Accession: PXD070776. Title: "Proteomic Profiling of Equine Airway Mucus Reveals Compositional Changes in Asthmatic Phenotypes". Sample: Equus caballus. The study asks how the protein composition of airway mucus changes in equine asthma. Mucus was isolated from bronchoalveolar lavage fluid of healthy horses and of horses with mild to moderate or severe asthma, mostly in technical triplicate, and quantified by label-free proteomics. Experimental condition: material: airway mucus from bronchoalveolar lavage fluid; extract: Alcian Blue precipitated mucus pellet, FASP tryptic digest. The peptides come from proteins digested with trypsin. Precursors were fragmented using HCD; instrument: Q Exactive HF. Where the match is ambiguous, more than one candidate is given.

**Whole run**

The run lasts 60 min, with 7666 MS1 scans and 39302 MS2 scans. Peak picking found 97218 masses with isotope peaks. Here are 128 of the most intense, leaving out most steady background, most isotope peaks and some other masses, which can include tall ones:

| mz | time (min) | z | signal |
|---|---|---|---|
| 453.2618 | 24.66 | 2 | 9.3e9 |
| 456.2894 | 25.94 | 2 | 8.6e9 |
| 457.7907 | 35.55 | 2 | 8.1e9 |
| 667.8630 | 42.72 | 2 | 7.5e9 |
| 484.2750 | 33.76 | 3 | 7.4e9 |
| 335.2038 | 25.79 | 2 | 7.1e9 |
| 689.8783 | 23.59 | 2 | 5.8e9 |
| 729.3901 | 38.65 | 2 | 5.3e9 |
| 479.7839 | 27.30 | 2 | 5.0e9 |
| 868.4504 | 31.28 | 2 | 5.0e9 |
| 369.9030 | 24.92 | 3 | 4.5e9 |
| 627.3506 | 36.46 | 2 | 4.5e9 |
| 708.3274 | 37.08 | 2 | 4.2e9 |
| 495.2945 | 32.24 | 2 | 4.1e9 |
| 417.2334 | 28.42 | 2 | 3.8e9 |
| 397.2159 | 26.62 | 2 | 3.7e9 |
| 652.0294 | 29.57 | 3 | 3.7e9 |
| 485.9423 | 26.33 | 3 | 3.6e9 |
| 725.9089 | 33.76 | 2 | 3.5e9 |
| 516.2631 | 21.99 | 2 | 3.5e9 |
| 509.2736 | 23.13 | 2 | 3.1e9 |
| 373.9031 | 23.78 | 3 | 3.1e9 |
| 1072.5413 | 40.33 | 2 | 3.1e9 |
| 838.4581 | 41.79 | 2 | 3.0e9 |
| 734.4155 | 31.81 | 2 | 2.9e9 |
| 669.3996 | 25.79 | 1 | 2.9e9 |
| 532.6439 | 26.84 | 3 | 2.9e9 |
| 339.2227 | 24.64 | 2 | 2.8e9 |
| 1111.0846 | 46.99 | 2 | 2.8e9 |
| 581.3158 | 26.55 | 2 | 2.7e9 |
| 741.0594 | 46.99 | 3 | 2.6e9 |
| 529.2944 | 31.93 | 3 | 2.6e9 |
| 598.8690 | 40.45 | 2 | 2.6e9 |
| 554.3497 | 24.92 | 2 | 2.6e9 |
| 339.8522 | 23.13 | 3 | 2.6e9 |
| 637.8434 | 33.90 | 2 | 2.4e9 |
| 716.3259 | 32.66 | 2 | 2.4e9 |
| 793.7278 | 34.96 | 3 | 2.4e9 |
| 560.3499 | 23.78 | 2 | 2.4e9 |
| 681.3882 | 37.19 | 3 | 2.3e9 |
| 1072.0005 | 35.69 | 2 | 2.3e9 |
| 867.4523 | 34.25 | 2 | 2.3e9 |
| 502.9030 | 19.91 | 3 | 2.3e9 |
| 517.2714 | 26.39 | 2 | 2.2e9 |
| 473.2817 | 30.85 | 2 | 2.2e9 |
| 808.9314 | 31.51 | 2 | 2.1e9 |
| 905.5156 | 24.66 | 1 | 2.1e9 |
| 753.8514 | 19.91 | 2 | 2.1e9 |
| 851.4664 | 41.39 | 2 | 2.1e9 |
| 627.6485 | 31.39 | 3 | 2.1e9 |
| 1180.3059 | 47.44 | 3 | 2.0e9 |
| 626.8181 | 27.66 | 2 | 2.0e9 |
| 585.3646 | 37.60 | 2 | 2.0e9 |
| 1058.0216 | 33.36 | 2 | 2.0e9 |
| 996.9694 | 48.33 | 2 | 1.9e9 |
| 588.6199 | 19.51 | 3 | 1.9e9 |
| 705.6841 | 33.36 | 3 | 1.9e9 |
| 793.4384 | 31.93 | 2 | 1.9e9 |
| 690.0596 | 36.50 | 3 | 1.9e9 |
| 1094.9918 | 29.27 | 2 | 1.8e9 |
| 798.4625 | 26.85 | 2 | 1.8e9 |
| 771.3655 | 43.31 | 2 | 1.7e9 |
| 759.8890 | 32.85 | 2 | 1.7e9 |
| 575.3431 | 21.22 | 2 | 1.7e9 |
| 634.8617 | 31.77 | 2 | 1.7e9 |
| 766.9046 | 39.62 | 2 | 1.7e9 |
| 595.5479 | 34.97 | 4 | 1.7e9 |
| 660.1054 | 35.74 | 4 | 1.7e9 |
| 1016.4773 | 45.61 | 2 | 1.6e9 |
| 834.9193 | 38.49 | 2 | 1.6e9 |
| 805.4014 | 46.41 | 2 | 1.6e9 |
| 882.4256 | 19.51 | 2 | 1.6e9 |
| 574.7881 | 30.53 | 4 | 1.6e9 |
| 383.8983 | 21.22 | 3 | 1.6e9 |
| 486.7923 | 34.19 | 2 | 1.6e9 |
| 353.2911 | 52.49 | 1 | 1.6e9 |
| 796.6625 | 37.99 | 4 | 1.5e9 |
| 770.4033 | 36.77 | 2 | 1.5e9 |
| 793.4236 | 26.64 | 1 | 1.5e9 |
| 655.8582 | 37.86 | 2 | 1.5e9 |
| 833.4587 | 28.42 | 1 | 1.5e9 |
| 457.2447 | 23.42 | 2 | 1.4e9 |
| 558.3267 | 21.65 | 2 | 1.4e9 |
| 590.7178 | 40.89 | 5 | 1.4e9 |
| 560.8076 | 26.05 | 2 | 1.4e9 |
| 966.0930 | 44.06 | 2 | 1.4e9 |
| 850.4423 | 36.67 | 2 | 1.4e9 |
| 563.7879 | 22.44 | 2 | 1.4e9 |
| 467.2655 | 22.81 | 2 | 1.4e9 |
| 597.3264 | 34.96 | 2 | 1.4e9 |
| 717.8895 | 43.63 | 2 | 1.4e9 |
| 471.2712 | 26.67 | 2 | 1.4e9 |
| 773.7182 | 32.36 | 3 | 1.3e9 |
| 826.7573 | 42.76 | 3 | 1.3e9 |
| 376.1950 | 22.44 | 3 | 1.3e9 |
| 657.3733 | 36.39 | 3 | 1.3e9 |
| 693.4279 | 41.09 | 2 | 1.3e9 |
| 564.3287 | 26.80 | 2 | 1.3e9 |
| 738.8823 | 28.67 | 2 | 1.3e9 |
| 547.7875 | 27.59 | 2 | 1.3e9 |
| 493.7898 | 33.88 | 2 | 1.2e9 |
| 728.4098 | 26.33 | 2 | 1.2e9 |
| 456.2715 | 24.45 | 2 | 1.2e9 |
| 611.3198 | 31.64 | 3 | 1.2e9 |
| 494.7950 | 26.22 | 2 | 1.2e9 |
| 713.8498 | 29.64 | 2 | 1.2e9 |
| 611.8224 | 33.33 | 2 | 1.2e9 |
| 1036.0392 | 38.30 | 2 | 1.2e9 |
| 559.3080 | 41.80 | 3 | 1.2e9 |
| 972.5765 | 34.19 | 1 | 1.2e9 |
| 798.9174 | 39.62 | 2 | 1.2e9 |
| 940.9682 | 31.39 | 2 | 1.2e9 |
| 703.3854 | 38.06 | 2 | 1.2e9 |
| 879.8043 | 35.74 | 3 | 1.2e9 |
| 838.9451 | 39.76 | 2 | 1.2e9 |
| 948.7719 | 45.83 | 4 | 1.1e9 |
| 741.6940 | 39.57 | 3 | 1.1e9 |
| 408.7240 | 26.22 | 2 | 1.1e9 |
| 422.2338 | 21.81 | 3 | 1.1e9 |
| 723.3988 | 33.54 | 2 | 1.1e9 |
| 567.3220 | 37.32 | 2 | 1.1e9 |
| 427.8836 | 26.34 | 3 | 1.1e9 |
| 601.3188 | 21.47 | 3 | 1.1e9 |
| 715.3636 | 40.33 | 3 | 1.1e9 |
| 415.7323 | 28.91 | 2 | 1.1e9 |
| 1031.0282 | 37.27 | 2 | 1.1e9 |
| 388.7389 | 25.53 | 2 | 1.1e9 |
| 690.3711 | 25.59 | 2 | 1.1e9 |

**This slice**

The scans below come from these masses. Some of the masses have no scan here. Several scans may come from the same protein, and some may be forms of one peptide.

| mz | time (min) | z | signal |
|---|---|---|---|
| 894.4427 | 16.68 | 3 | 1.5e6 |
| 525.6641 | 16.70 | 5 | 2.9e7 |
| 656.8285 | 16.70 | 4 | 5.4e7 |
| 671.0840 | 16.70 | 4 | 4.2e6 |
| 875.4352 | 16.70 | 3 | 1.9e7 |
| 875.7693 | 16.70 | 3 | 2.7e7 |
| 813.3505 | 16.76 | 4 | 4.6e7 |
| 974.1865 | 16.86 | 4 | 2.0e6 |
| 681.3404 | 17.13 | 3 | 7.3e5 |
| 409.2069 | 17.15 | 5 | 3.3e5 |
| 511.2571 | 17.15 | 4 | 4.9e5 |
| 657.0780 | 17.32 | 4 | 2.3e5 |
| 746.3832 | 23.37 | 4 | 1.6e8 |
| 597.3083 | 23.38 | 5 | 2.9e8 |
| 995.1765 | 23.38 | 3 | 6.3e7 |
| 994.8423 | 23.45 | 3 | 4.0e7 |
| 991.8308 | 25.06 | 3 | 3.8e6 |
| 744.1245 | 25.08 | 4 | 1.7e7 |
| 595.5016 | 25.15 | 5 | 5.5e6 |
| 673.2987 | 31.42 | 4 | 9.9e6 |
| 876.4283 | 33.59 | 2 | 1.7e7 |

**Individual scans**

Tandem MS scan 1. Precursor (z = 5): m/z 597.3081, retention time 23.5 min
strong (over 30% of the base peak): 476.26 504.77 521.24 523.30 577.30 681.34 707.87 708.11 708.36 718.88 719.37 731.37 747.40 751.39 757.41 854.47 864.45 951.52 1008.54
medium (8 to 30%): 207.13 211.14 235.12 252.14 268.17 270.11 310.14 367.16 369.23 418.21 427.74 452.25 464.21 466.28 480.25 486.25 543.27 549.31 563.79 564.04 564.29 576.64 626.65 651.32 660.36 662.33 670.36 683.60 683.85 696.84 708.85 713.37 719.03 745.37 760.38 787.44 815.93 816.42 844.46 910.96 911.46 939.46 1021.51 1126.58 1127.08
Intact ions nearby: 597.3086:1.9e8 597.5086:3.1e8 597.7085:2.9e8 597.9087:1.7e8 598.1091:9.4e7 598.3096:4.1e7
Fragment assignments: 369.23 [y3]; 466.28 [y4]; 523.30 [y5]; 660.36 [y6]; 757.41 [y7]; 854.47 [y8]; 427.74 [y8 2+]; 951.52 [y9]; 476.26 [y9 2+]; 1008.54 [y10]; 504.77 [y10 2+]; 670.36 [y13 2+]; 718.88 [y14 2+]; 747.40 [y15 2+]; 815.93 [y16 2+]; 864.45 [y17 2+]; 576.64 [y17 3+]; 662.33 [y19 3+]; 1021.51 [y20 2+]; 681.34 [y20 3+]; 719.03 [y21 3+]; 1126.58 [y22 2+]; 751.39 [y22 3+]; 252.14 [b3]; 464.21 [b5]; 521.24 [b6]; 731.37 [b8]; 745.37 [b15 2+]; 713.37 [b8-H2O]; 207.13 [internal PH-CO]; 211.14 [internal PL]; 235.12 [internal PH]; 268.17 [internal GPL]; 270.11 [internal PDG]; 310.14 [internal PPD]; 367.16 [internal PPDG]; 480.25 [internal PDGPL]; 486.25 [internal PHGPP]; 577.30 [internal PPDGPL]; 1127.08 [y22 2+ M+1]
ID: GPPPDGPLPLGPC[+57.0215]PHGPPPHGPPPHGPPPR - almost certain

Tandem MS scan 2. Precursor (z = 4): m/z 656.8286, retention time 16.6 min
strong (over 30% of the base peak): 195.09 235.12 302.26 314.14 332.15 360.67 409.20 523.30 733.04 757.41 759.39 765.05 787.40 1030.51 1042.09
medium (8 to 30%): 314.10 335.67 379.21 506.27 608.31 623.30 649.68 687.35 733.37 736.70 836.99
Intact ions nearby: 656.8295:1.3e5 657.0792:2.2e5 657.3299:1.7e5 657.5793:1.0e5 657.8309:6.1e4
Fragment assignments: 523.30 [y5]; 757.41 [y7]; 379.21 [y7 2+]; 506.27 [y14 3+]; 787.40 [y15 2+]; 765.05 [y22 3+]; 608.31 [y23 4+]; 195.09 [b2]; 332.15 [b3]; 360.67 [b7 2+]; 409.20 [b8 2+]; 623.30 [b18 3+]; 314.14 [b3-H2O]; 235.12 [internal HP]
ID: GHHPHGPPPHGPPPHGHHPHGPPPR - highly likely

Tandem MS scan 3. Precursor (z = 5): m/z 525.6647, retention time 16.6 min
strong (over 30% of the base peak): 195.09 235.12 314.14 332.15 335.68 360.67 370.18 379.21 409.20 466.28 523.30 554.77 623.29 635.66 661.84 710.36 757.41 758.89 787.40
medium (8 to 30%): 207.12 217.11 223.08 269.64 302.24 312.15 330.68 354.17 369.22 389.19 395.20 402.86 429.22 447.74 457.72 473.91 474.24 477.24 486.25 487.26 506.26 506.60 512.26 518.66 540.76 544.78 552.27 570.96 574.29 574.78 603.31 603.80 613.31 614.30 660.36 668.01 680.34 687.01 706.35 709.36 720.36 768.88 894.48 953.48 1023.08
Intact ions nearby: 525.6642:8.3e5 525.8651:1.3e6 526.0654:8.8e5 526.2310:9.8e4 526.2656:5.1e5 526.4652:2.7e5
The same neutral mass as scan 2, in a different charge state and at about the same time. Recurring here: that scan's b3, b7 2+, b8 2+, y5, y7, y7 2+, y14 3+ and y15 2+.
Fragment assignments: 369.22 [y3]; 466.28 [y4]; 523.30 [y5]; 660.36 [y6]; 330.68 [y6 2+]; 757.41 [y7]; 379.21 [y7 2+]; 894.48 [y8]; 447.74 [y8 2+]; 544.78 [y10 2+]; 613.31 [y11 2+]; 661.84 [y12 2+]; 710.36 [y13 2+]; 473.91 [y13 3+]; 758.89 [y14 2+]; 506.26 [y14 3+]; 787.40 [y15 2+]; 570.96 [y16 3+]; 603.31 [y17 3+]; 635.66 [y18 3+]; 668.01 [y19 3+]; 687.01 [y20 3+]; 195.09 [b2]; 332.15 [b3]; 623.29 [b6]; 312.15 [b6 2+]; 360.67 [b7 2+]; 409.20 [b8 2+]; 457.72 [b9 2+]; 554.77 [b11 2+]; 370.18 [b11 3+]; 768.88 [b15 2+]; 314.14 [b3-H2O]; 207.12 [internal HP-CO]; 235.12 [internal HP]; 389.19 [internal PHGP]; 486.25 [internal PHGPP]; 474.24 [y13 3+ M+1]; 506.60 [y14 3+ M+1]
ID: GHHPHGPPPHGPPPHGHHPHGPPPR - almost certain

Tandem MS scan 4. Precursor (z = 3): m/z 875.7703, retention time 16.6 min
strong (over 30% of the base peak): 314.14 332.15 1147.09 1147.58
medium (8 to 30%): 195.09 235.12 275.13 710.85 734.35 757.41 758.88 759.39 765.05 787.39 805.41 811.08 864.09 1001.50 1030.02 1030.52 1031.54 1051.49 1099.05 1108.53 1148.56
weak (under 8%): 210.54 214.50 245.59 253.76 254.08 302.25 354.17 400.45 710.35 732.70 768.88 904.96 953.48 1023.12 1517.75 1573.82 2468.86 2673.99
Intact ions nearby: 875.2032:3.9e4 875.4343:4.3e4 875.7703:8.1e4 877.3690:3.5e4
Fragment assignments: 757.41 [y7]; 1031.54 [y9]; 710.35 [y13 2+]; 758.88 [y14 2+]; 787.39 [y15 2+]; 1001.50 [y19 2+]; 1030.02 [y20 2+]; 1147.09 [y22 2+]; 765.05 [y22 3+]; 195.09 [b2]; 332.15 [b3]; 1051.49 [b10]; 1108.53 [b11]; 768.88 [b15 2+]; 314.14 [b3-H2O]; 235.12 [internal HP]; 275.13 [internal HH]; 710.85 [y13 2+ M+1]; 759.39 [y14 2+ M+1]; 1030.52 [y20 2+ M+1]
ID: GHHPHGPPPHGPPPHGHHPHGPPPR isolated at M+1 - highly likely

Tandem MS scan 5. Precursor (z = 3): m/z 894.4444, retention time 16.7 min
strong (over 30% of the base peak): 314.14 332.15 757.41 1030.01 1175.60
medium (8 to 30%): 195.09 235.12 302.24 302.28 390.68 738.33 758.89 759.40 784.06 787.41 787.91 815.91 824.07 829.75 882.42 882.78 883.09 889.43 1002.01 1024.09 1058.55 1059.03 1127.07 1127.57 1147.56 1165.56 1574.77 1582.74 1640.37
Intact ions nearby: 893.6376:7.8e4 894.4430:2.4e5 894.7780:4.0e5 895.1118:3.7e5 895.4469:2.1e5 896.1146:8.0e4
Fragment assignments: no assignments
ID: no peptide assigned

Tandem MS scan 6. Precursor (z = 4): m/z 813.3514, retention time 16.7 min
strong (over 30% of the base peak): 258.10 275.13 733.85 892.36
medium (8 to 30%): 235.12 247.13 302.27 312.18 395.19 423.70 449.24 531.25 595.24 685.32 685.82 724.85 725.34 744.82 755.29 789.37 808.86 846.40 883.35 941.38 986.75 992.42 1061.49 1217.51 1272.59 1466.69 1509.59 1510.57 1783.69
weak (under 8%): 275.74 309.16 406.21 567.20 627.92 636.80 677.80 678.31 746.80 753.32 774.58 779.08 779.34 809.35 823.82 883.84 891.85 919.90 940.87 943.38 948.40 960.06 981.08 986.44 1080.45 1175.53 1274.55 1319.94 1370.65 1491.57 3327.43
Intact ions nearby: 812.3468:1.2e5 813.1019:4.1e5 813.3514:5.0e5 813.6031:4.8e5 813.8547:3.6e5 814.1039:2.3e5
Fragment assignments: 312.18 [y2]; 449.24 [y3]; 789.37 [y6]; 395.19 [y6 2+]; 846.40 [y7]; 423.70 [y7 2+]; 1061.49 [y9]; 531.25 [y9 2+]; 1175.53 [y10]; 1272.59 [y11]; 636.80 [y11 2+]; 685.32 [y12 2+]; 1466.69 [y13]; 733.85 [y13 2+]; 919.90 [y16 2+]; 948.40 [y17 2+]; 678.31 [y18 3+]; 960.06 [y25 3+]; 992.42 [y26 3+]; 275.13 [b2]; 1217.51 [b10]; 1783.69 [b15]; 892.36 [b15 2+]; 595.24 [b15 3+]; 940.87 [b16 2+]; 724.85 [y13-H2O 2+]; 725.34 [y13-NH3 2+]; 883.35 [b15-H2O 2+]; 247.13 [a2]; 808.86 [p-NH3 4+]; 235.12 [internal HP]; 309.16 [internal PPN]; 406.21 [internal PPPN]; 685.82 [y12 2+ M+1]; 941.38 [b16 2+ M+1]
ID: HHPHGHDFHDHGPC[+57.0215]DPPPNSQGPQDHHR isolated at M+1 - almost certain

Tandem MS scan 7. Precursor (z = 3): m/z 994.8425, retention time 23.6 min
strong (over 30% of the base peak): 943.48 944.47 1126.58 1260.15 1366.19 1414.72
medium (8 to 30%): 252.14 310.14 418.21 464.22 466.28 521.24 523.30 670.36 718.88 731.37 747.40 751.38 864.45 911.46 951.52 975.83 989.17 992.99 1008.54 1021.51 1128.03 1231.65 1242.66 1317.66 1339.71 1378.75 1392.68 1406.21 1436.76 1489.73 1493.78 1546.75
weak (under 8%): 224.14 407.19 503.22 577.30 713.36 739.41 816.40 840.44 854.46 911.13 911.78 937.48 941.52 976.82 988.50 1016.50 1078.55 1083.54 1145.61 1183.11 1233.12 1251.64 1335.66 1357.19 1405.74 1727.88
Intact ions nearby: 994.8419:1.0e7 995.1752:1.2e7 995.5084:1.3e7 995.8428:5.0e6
Same neutral mass as scan 1, at another charge and at about the same time. Shared peaks include that scan's y9, y10, y13 2+, y14 2+, y15 2+, y17 2+, y20 2+ and y22 2+.
Fragment assignments: 466.28 [y4]; 523.30 [y5]; 854.46 [y8]; 951.52 [y9]; 1008.54 [y10]; 1145.61 [y11]; 1242.66 [y12]; 1339.71 [y13]; 670.36 [y13 2+]; 1436.76 [y14]; 718.88 [y14 2+]; 1493.78 [y15]; 747.40 [y15 2+]; 1727.88 [y17]; 864.45 [y17 2+]; 944.47 [y18 2+]; 992.99 [y19 2+]; 1021.51 [y20 2+]; 1126.58 [y22 2+]; 1183.11 [y23 2+]; 1231.65 [y24 2+]; 1260.15 [y25 2+]; 1317.66 [y26 2+]; 1366.19 [y27 2+]; 911.13 [y27 3+]; 1414.72 [y28 2+]; 943.48 [y28 3+]; 975.83 [y29 3+]; 252.14 [b3]; 464.22 [b5]; 521.24 [b6]; 731.37 [b8]; 941.52 [b10]; 1489.73 [b15]; 1546.75 [b16]; 1016.50 [b21 2+]; 1251.64 [y25-NH3 2+]; 1357.19 [y27-H2O 2+]; 1406.21 [y28-NH3 2+]; 503.22 [b6-H2O]; 713.36 [b8-H2O]; 224.14 [a3]; 989.17 [p-NH3 3+]; 310.14 [internal PPD]; 407.19 [internal PPPD]; 577.30 [internal PPDGPL]; 911.46 [y27 3+ M+1]
ID: GPPPDGPLPLGPC[+57.0215]PHGPPPHGPPPHGPPPR - almost certain

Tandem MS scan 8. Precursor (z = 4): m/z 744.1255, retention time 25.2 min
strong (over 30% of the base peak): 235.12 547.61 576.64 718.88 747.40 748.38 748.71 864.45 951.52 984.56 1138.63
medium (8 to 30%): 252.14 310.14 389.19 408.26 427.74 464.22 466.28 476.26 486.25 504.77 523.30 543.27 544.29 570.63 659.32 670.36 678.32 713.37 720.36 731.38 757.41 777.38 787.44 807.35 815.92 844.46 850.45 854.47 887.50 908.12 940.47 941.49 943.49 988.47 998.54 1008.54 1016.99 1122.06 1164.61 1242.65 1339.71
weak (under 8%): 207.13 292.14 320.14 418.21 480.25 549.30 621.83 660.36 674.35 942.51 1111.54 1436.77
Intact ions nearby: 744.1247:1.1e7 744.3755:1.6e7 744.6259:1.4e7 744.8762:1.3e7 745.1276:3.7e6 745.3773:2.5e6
Compared with scan 1, this peptide measures about 9.03 Da lighter. The peaks in common include scan 1's y10, y10 2+, y13 2+, y14 2+, y15 2+, y16 2+, y17 2+ and y17 3+. Shifted by that mass, divided by the ion's charge: that scan's y19 3+ to 659.32, y20 2+ to 1016.99, y20 3+ to 678.32, y22 2+ to 1122.06.
Fragment assignments: 466.28 [y4]; 523.30 [y5]; 660.36 [y6]; 757.41 [y7]; 854.47 [y8]; 427.74 [y8 2+]; 951.52 [y9]; 476.26 [y9 2+]; 1008.54 [y10]; 504.77 [y10 2+]; 1242.65 [y12]; 621.83 [y12 2+]; 1339.71 [y13]; 670.36 [y13 2+]; 1436.77 [y14]; 718.88 [y14 2+]; 747.40 [y15 2+]; 815.92 [y16 2+]; 544.29 [y16 3+]; 864.45 [y17 2+]; 576.64 [y17 3+]; 988.47 [y19 2+]; 659.32 [y19 3+]; 1016.99 [y20 2+]; 678.32 [y20 3+]; 1122.06 [y22 2+]; 908.12 [y27 3+]; 940.47 [y28 3+]; 252.14 [b3]; 464.22 [b5]; 731.38 [b8]; 998.54 [b11]; 713.37 [b8-H2O]; 207.13 [internal PH-CO]; 235.12 [internal PH]; 292.14 [internal PHG]; 310.14 [internal PPD]; 389.19 [internal PHGP]; 480.25 [internal PDGPL]; 486.25 [internal PHGPP]
ID: GPPPDGPLPLGPC[+47.9847]PHGPPPHGPPPHGPPPR - highly likely

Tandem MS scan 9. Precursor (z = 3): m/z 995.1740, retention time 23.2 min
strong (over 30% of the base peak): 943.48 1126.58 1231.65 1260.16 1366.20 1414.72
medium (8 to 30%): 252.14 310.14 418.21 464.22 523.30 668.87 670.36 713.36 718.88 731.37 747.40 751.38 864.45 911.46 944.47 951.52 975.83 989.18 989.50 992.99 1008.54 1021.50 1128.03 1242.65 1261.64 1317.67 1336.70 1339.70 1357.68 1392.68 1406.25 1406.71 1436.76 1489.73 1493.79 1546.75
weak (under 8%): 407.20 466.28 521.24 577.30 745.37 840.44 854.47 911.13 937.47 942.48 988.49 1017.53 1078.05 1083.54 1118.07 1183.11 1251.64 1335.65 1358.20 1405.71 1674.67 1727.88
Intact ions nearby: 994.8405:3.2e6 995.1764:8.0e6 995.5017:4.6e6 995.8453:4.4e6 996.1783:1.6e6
Fragment assignments: 466.28 [y4]; 523.30 [y5]; 854.47 [y8]; 951.52 [y9]; 1008.54 [y10]; 1242.65 [y12]; 1339.70 [y13]; 670.36 [y13 2+]; 1436.76 [y14]; 718.88 [y14 2+]; 1493.79 [y15]; 747.40 [y15 2+]; 1727.88 [y17]; 864.45 [y17 2+]; 944.47 [y18 2+]; 992.99 [y19 2+]; 1021.50 [y20 2+]; 1078.05 [y21 2+]; 1126.58 [y22 2+]; 1183.11 [y23 2+]; 1231.65 [y24 2+]; 1260.16 [y25 2+]; 1317.67 [y26 2+]; 1366.20 [y27 2+]; 911.13 [y27 3+]; 1414.72 [y28 2+]; 943.48 [y28 3+]; 975.83 [y29 3+]; 252.14 [b3]; 464.22 [b5]; 521.24 [b6]; 731.37 [b8]; 1489.73 [b15]; 745.37 [b15 2+]; 1546.75 [b16]; 1118.07 [y22-NH3 2+]; 1251.64 [y25-NH3 2+]; 1357.68 [y27-NH3 2+]; 1405.71 [y28-H2O 2+]; 713.36 [b8-H2O]; 989.18 [p-NH3 3+]; 310.14 [internal PPD]; 407.20 [internal PPPD]; 577.30 [internal PPDGPL]; 911.46 [y27 3+ M+1]
ID: GPPPDGPLPLGPC[+57.0215]PHGPPPHGPPPHGPPPR isolated at M+1 - almost certain

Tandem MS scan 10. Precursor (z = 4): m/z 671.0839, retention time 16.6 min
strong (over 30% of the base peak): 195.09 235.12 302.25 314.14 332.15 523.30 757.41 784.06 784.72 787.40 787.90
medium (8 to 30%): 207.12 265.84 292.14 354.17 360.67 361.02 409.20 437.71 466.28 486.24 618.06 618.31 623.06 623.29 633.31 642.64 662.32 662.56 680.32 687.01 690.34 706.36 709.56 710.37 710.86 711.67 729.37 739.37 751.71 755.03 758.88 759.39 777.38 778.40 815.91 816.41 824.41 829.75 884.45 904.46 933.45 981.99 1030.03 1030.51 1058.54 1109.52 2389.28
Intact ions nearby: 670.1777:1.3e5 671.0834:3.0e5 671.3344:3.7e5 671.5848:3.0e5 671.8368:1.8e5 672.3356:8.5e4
Fragment assignments: 466.28 [y4]; 523.30 [y5]; 757.41 [y7]; 710.37 [y13 2+]; 758.88 [y14 2+]; 787.40 [y15 2+]; 884.45 [y16 2+]; 1030.03 [y19 2+]; 687.01 [y19 3+]; 1058.54 [y20 2+]; 751.71 [y21 3+]; 784.06 [y22 3+]; 829.75 [y23 3+]; 195.09 [b2]; 332.15 [b3]; 623.29 [b6]; 360.67 [b7 2+]; 409.20 [b8 2+]; 680.32 [b13 2+]; 486.24 [b14 3+]; 314.14 [b3-H2O]; 207.12 [internal HP-CO]; 235.12 [internal HP]; 292.14 [internal PH[+57.0215]]; 787.90 [y15 2+ M+1]
ID: GHHPHGPPPH[+57.0215]GPPPHGHHPHGPPPR - less likely; GHHPHGPPPHGPPPHGHH[+57.0215]PHGPPPR - less likely; GHHPHGPPPHGPPPHGH[+57.0215]HPHGPPPR - less likely; GHHPHGPPPHGPPPH[+57.0215]GHHPHGPPPR - less likely

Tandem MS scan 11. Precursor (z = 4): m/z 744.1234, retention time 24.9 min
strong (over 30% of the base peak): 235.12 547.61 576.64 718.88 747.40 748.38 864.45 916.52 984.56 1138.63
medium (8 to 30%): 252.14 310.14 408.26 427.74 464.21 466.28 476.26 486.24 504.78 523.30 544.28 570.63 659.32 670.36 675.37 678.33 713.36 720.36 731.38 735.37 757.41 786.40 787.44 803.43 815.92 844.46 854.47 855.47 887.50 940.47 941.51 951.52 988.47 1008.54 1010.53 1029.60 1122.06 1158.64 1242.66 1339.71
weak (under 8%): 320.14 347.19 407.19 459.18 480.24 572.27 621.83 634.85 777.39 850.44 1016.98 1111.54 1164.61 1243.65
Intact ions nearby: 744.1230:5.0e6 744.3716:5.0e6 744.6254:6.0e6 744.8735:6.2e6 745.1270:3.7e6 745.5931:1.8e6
The same precursor as scan 8 and at about the same time. Recurring here: that scan's y17 2+, y17 3+, y19 2+, y19 3+, y20 2+, y20 3+, y22 2+ and y28 3+.
Fragment assignments: 466.28 [y4]; 523.30 [y5]; 757.41 [y7]; 854.47 [y8]; 427.74 [y8 2+]; 951.52 [y9]; 476.26 [y9 2+]; 1008.54 [y10]; 504.78 [y10 2+]; 1242.66 [y12]; 621.83 [y12 2+]; 1339.71 [y13]; 670.36 [y13 2+]; 718.88 [y14 2+]; 747.40 [y15 2+]; 815.92 [y16 2+]; 544.28 [y16 3+]; 864.45 [y17 2+]; 576.64 [y17 3+]; 988.47 [y19 2+]; 659.32 [y19 3+]; 1016.98 [y20 2+]; 678.33 [y20 3+]; 1122.06 [y22 2+]; 748.38 [y22 3+]; 940.47 [y28 3+]; 252.14 [b3]; 464.21 [b5]; 731.38 [b8]; 941.51 [b10]; 713.36 [b8-H2O]; 235.12 [internal PH]; 310.14 [internal PPD]; 407.19 [internal PPPD]; 480.24 [internal PDGPL]
ID: GPPPDGPLPLGPC[+47.9847]PHGPPPHGPPPHGPPPR - highly likely

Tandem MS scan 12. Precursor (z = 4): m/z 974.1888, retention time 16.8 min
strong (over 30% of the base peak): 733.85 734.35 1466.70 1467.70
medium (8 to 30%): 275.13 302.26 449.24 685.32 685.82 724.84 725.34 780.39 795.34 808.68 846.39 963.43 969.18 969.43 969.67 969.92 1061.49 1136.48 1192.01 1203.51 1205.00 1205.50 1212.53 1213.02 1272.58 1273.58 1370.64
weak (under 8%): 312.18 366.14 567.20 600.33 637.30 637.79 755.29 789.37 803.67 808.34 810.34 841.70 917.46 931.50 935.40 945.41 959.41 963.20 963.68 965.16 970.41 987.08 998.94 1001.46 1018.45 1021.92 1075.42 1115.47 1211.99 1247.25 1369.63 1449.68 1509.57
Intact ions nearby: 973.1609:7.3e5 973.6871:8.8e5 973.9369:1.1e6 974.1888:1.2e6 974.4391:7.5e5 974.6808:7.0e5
Fragment assignments: 312.18 [y2]; 449.24 [y3]; 789.37 [y6]; 846.39 [y7]; 1061.49 [y9]; 1272.58 [y11]; 1369.63 [y12]; 685.32 [y12 2+]; 1466.70 [y13]; 733.85 [y13 2+]; 1213.02 [b21 2+]; 724.84 [y13-H2O 2+]; 725.34 [y13-NH3 2+]; 1018.45 [b18-NH3 2+]; 969.18 [p-NH3 4+]; 685.82 [y12 2+ M+1]; 734.35 [y13 2+ M+1]; 969.43 [p-NH3 4+ M+1]; 969.67 [p-NH3 4+ M+2]; 969.92 [p-NH3 4+ M+3]; 1370.64 [y12 M+1]; 1467.70 [y13 M+1]
ID: GPPPHRHHPHGHDFHDHGPC[+57.0215]DPPPNSQGPQDHHR isolated at M+3 - about even

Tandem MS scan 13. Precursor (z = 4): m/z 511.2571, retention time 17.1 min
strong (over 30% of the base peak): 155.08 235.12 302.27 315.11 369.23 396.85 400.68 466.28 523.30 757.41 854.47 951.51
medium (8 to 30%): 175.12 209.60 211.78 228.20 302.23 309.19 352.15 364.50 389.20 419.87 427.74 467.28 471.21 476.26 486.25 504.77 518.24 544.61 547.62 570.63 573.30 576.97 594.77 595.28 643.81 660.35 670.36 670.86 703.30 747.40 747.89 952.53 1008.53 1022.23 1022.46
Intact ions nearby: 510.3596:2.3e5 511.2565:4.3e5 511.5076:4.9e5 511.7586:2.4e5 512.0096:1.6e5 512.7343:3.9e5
Relative to scan 1, the neutral mass is about 940.50 Da lighter. The peaks in common include that scan's y8, y8 2+, y9, y9 2+, y10, y10 2+, y13 2+ and y15 2+.
Fragment assignments: 175.12 [y1]; 369.23 [y3]; 466.28 [y4]; 523.30 [y5]; 660.35 [y6]; 757.41 [y7]; 854.47 [y8]; 427.74 [y8 2+]; 951.51 [y9]; 476.26 [y9 2+]; 1008.53 [y10]; 504.77 [y10 2+]; 573.30 [y11 2+]; 670.36 [y13 2+]; 747.40 [y15 2+]; 155.08 [b2]; 315.11 [b3]; 703.30 [b7]; 352.15 [b7 2+]; 400.68 [b8 2+]; 364.50 [b11 3+]; 594.77 [b12 2+]; 396.85 [b12 3+]; 235.12 [internal PH]; 389.20 [internal PHGP]; 486.25 [internal PHGPP]; 595.28 [b12 2+ M+1]
ID: GPC[+57.0215]PHGPPPHGPPPHGPPPR - almost certain

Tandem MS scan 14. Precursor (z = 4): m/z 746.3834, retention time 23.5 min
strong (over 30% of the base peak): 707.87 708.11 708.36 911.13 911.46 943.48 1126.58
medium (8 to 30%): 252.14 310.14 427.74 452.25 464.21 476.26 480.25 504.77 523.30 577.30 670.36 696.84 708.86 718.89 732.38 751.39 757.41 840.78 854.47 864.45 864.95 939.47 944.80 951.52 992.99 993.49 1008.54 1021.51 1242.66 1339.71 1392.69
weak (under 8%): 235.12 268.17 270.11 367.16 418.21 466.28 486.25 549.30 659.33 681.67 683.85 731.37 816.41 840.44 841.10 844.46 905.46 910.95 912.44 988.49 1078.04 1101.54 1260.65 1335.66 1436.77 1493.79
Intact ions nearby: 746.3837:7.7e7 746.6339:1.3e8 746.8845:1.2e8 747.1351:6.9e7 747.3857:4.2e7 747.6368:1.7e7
The same neutral mass as scan 1, in a different charge state and at about the same time. Recurring here: that scan's y10, y10 2+, y13 2+, y14 2+, y17 2+, y20 2+, y22 2+ and y22 3+.
Fragment assignments: 466.28 [y4]; 523.30 [y5]; 757.41 [y7]; 854.47 [y8]; 427.74 [y8 2+]; 951.52 [y9]; 476.26 [y9 2+]; 1008.54 [y10]; 504.77 [y10 2+]; 1242.66 [y12]; 1339.71 [y13]; 670.36 [y13 2+]; 1436.77 [y14]; 718.89 [y14 2+]; 1493.79 [y15]; 864.45 [y17 2+]; 992.99 [y19 2+]; 1021.51 [y20 2+]; 1078.04 [y21 2+]; 1126.58 [y22 2+]; 751.39 [y22 3+]; 840.44 [y25 3+]; 911.13 [y27 3+]; 943.48 [y28 3+]; 707.87 [y28 4+]; 252.14 [b3]; 464.21 [b5]; 731.37 [b8]; 235.12 [internal PH]; 268.17 [internal GPL]; 270.11 [internal PDG]; 310.14 [internal PPD]; 367.16 [internal PPDG]; 480.25 [internal PDGPL]; 486.25 [internal PHGPP]; 577.30 [internal PPDGPL]; 708.11 [y28 4+ M+1]; 708.36 [y28 4+ M+2]; 840.78 [y25 3+ M+1]; 864.95 [y17 2+ M+1]; 911.46 [y27 3+ M+1]; 993.49 [y19 2+ M+1]
ID: GPPPDGPLPLGPC[+57.0215]PHGPPPHGPPPHGPPPR - almost certain

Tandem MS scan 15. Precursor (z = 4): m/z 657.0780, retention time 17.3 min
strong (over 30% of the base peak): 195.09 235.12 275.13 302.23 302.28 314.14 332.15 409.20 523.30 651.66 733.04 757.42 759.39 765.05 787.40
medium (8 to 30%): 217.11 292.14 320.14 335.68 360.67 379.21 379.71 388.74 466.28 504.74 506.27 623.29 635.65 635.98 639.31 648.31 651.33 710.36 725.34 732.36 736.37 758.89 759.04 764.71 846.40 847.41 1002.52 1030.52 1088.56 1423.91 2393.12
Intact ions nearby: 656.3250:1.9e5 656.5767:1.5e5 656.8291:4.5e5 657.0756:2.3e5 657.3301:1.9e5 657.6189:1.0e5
Fragment assignments: 466.28 [y4]; 523.30 [y5]; 757.42 [y7]; 379.21 [y7 2+]; 1088.56 [y10]; 710.36 [y13 2+]; 758.89 [y14 2+]; 787.40 [y15 2+]; 635.65 [y18 3+]; 765.05 [y22 3+]; 195.09 [b2]; 332.15 [b3]; 623.29 [b6]; 360.67 [b7 2+]; 409.20 [b8 2+]; 506.27 [y5-NH3]; 847.41 [y16-NH3 2+]; 314.14 [b3-H2O]; 235.12 [internal HP]; 275.13 [internal HH]; 292.14 [internal PHG]; 635.98 [y18 3+ M+1]; 759.39 [y14 2+ M+1]
ID: GHHPHGPPPHGPPPHGHHPHGPPPR isolated at M+1 - almost certain

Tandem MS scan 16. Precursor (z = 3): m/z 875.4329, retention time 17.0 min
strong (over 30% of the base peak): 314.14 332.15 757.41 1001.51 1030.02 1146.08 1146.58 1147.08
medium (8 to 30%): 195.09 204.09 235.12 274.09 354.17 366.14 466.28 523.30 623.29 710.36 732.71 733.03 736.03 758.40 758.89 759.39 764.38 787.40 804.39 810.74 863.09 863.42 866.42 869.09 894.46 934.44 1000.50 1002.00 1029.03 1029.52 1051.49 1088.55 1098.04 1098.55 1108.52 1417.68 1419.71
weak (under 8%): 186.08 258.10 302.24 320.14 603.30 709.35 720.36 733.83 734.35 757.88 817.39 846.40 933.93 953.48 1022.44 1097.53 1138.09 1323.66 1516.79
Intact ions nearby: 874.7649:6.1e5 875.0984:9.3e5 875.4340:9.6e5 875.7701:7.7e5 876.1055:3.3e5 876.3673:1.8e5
Same neutral mass as scan 2, at another charge and at about the same time. Shared peaks include scan 2's b2, b3, y5, y7 and y15 2+.
Fragment assignments: 466.28 [y4]; 523.30 [y5]; 757.41 [y7]; 894.46 [y8]; 1088.55 [y10]; 1419.71 [y13]; 710.36 [y13 2+]; 1516.79 [y14]; 758.89 [y14 2+]; 787.40 [y15 2+]; 1001.51 [y19 2+]; 1030.02 [y20 2+]; 1098.55 [y21 2+]; 1147.08 [y22 2+]; 810.74 [y23 3+]; 195.09 [b2]; 332.15 [b3]; 623.29 [b6]; 817.39 [b8]; 1051.49 [b10]; 1108.52 [b11]; 603.30 [b12 2+]; 934.44 [b18 2+]; 314.14 [b3-H2O]; 235.12 [internal HP]; 759.39 [y14 2+ M+1]
ID: GHHPHGPPPHGPPPHGHHPHGPPPR - almost certain

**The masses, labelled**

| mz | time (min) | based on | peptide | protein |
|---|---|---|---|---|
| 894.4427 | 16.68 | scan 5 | unassigned | - |
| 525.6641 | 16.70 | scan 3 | GHHPHGPPPHGPPPHGHHPHGPPPR | hrg |
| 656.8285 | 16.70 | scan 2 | GHHPHGPPPHGPPPHGHHPHGPPPR | hrg |
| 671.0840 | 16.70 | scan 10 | GHHPHGPPPH[+57.0215]GPPPHGHHPHGPPPR (only a guess) | hrg, if the peptide is right |
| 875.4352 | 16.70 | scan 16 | GHHPHGPPPHGPPPHGHHPHGPPPR | hrg |
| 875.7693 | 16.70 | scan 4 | GHHPHGPPPHGPPPHGHHPHGPPPR isolated at M+1 | hrg |
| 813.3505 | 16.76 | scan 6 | HHPHGHDFHDHGPC[+57.0215]DPPPNSQGPQDHHR isolated at M+1 | hrg |
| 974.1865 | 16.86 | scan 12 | GPPPHRHHPHGHDFHDHGPC[+57.0215]DPPPNSQGPQDHHR isolated at M+3 (uncertain) | hrg, if the peptide is right |
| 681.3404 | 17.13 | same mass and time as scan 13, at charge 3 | GPC[+57.0215]PHGPPPHGPPPHGPPPR | hrg |
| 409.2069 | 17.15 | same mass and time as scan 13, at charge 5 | GPC[+57.0215]PHGPPPHGPPPHGPPPR | hrg |
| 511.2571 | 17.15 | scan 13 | GPC[+57.0215]PHGPPPHGPPPHGPPPR | hrg |
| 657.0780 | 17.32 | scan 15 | GHHPHGPPPHGPPPHGHHPHGPPPR isolated at M+1 | hrg |
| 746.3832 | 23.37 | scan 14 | GPPPDGPLPLGPC[+57.0215]PHGPPPHGPPPHGPPPR | hrg |
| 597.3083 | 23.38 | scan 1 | GPPPDGPLPLGPC[+57.0215]PHGPPPHGPPPHGPPPR | hrg |
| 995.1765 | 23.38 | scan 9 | GPPPDGPLPLGPC[+57.0215]PHGPPPHGPPPHGPPPR isolated at M+1 | hrg |
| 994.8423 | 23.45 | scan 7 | GPPPDGPLPLGPC[+57.0215]PHGPPPHGPPPHGPPPR | hrg |
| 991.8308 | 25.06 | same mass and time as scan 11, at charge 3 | GPPPDGPLPLGPC[+47.9847]PHGPPPHGPPPHGPPPR | hrg |
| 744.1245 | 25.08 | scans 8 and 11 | GPPPDGPLPLGPC[+47.9847]PHGPPPHGPPPHGPPPR | hrg |
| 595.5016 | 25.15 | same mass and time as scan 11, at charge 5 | GPPPDGPLPLGPC[+47.9847]PHGPPPHGPPPHGPPPR | hrg |
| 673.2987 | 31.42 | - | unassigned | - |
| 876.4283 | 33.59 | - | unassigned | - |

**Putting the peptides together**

- Scans 1, 2, 3, 4, 6, 7, 8, 9, 11, 13, 14, 15 and 16: 4 peptides of Histidine-rich glycoprotein (hrg, A0A915VF08). These scans cover residues 324-378 and 385-412 of its 509 residues. Scans 10 and 12 may belong here too.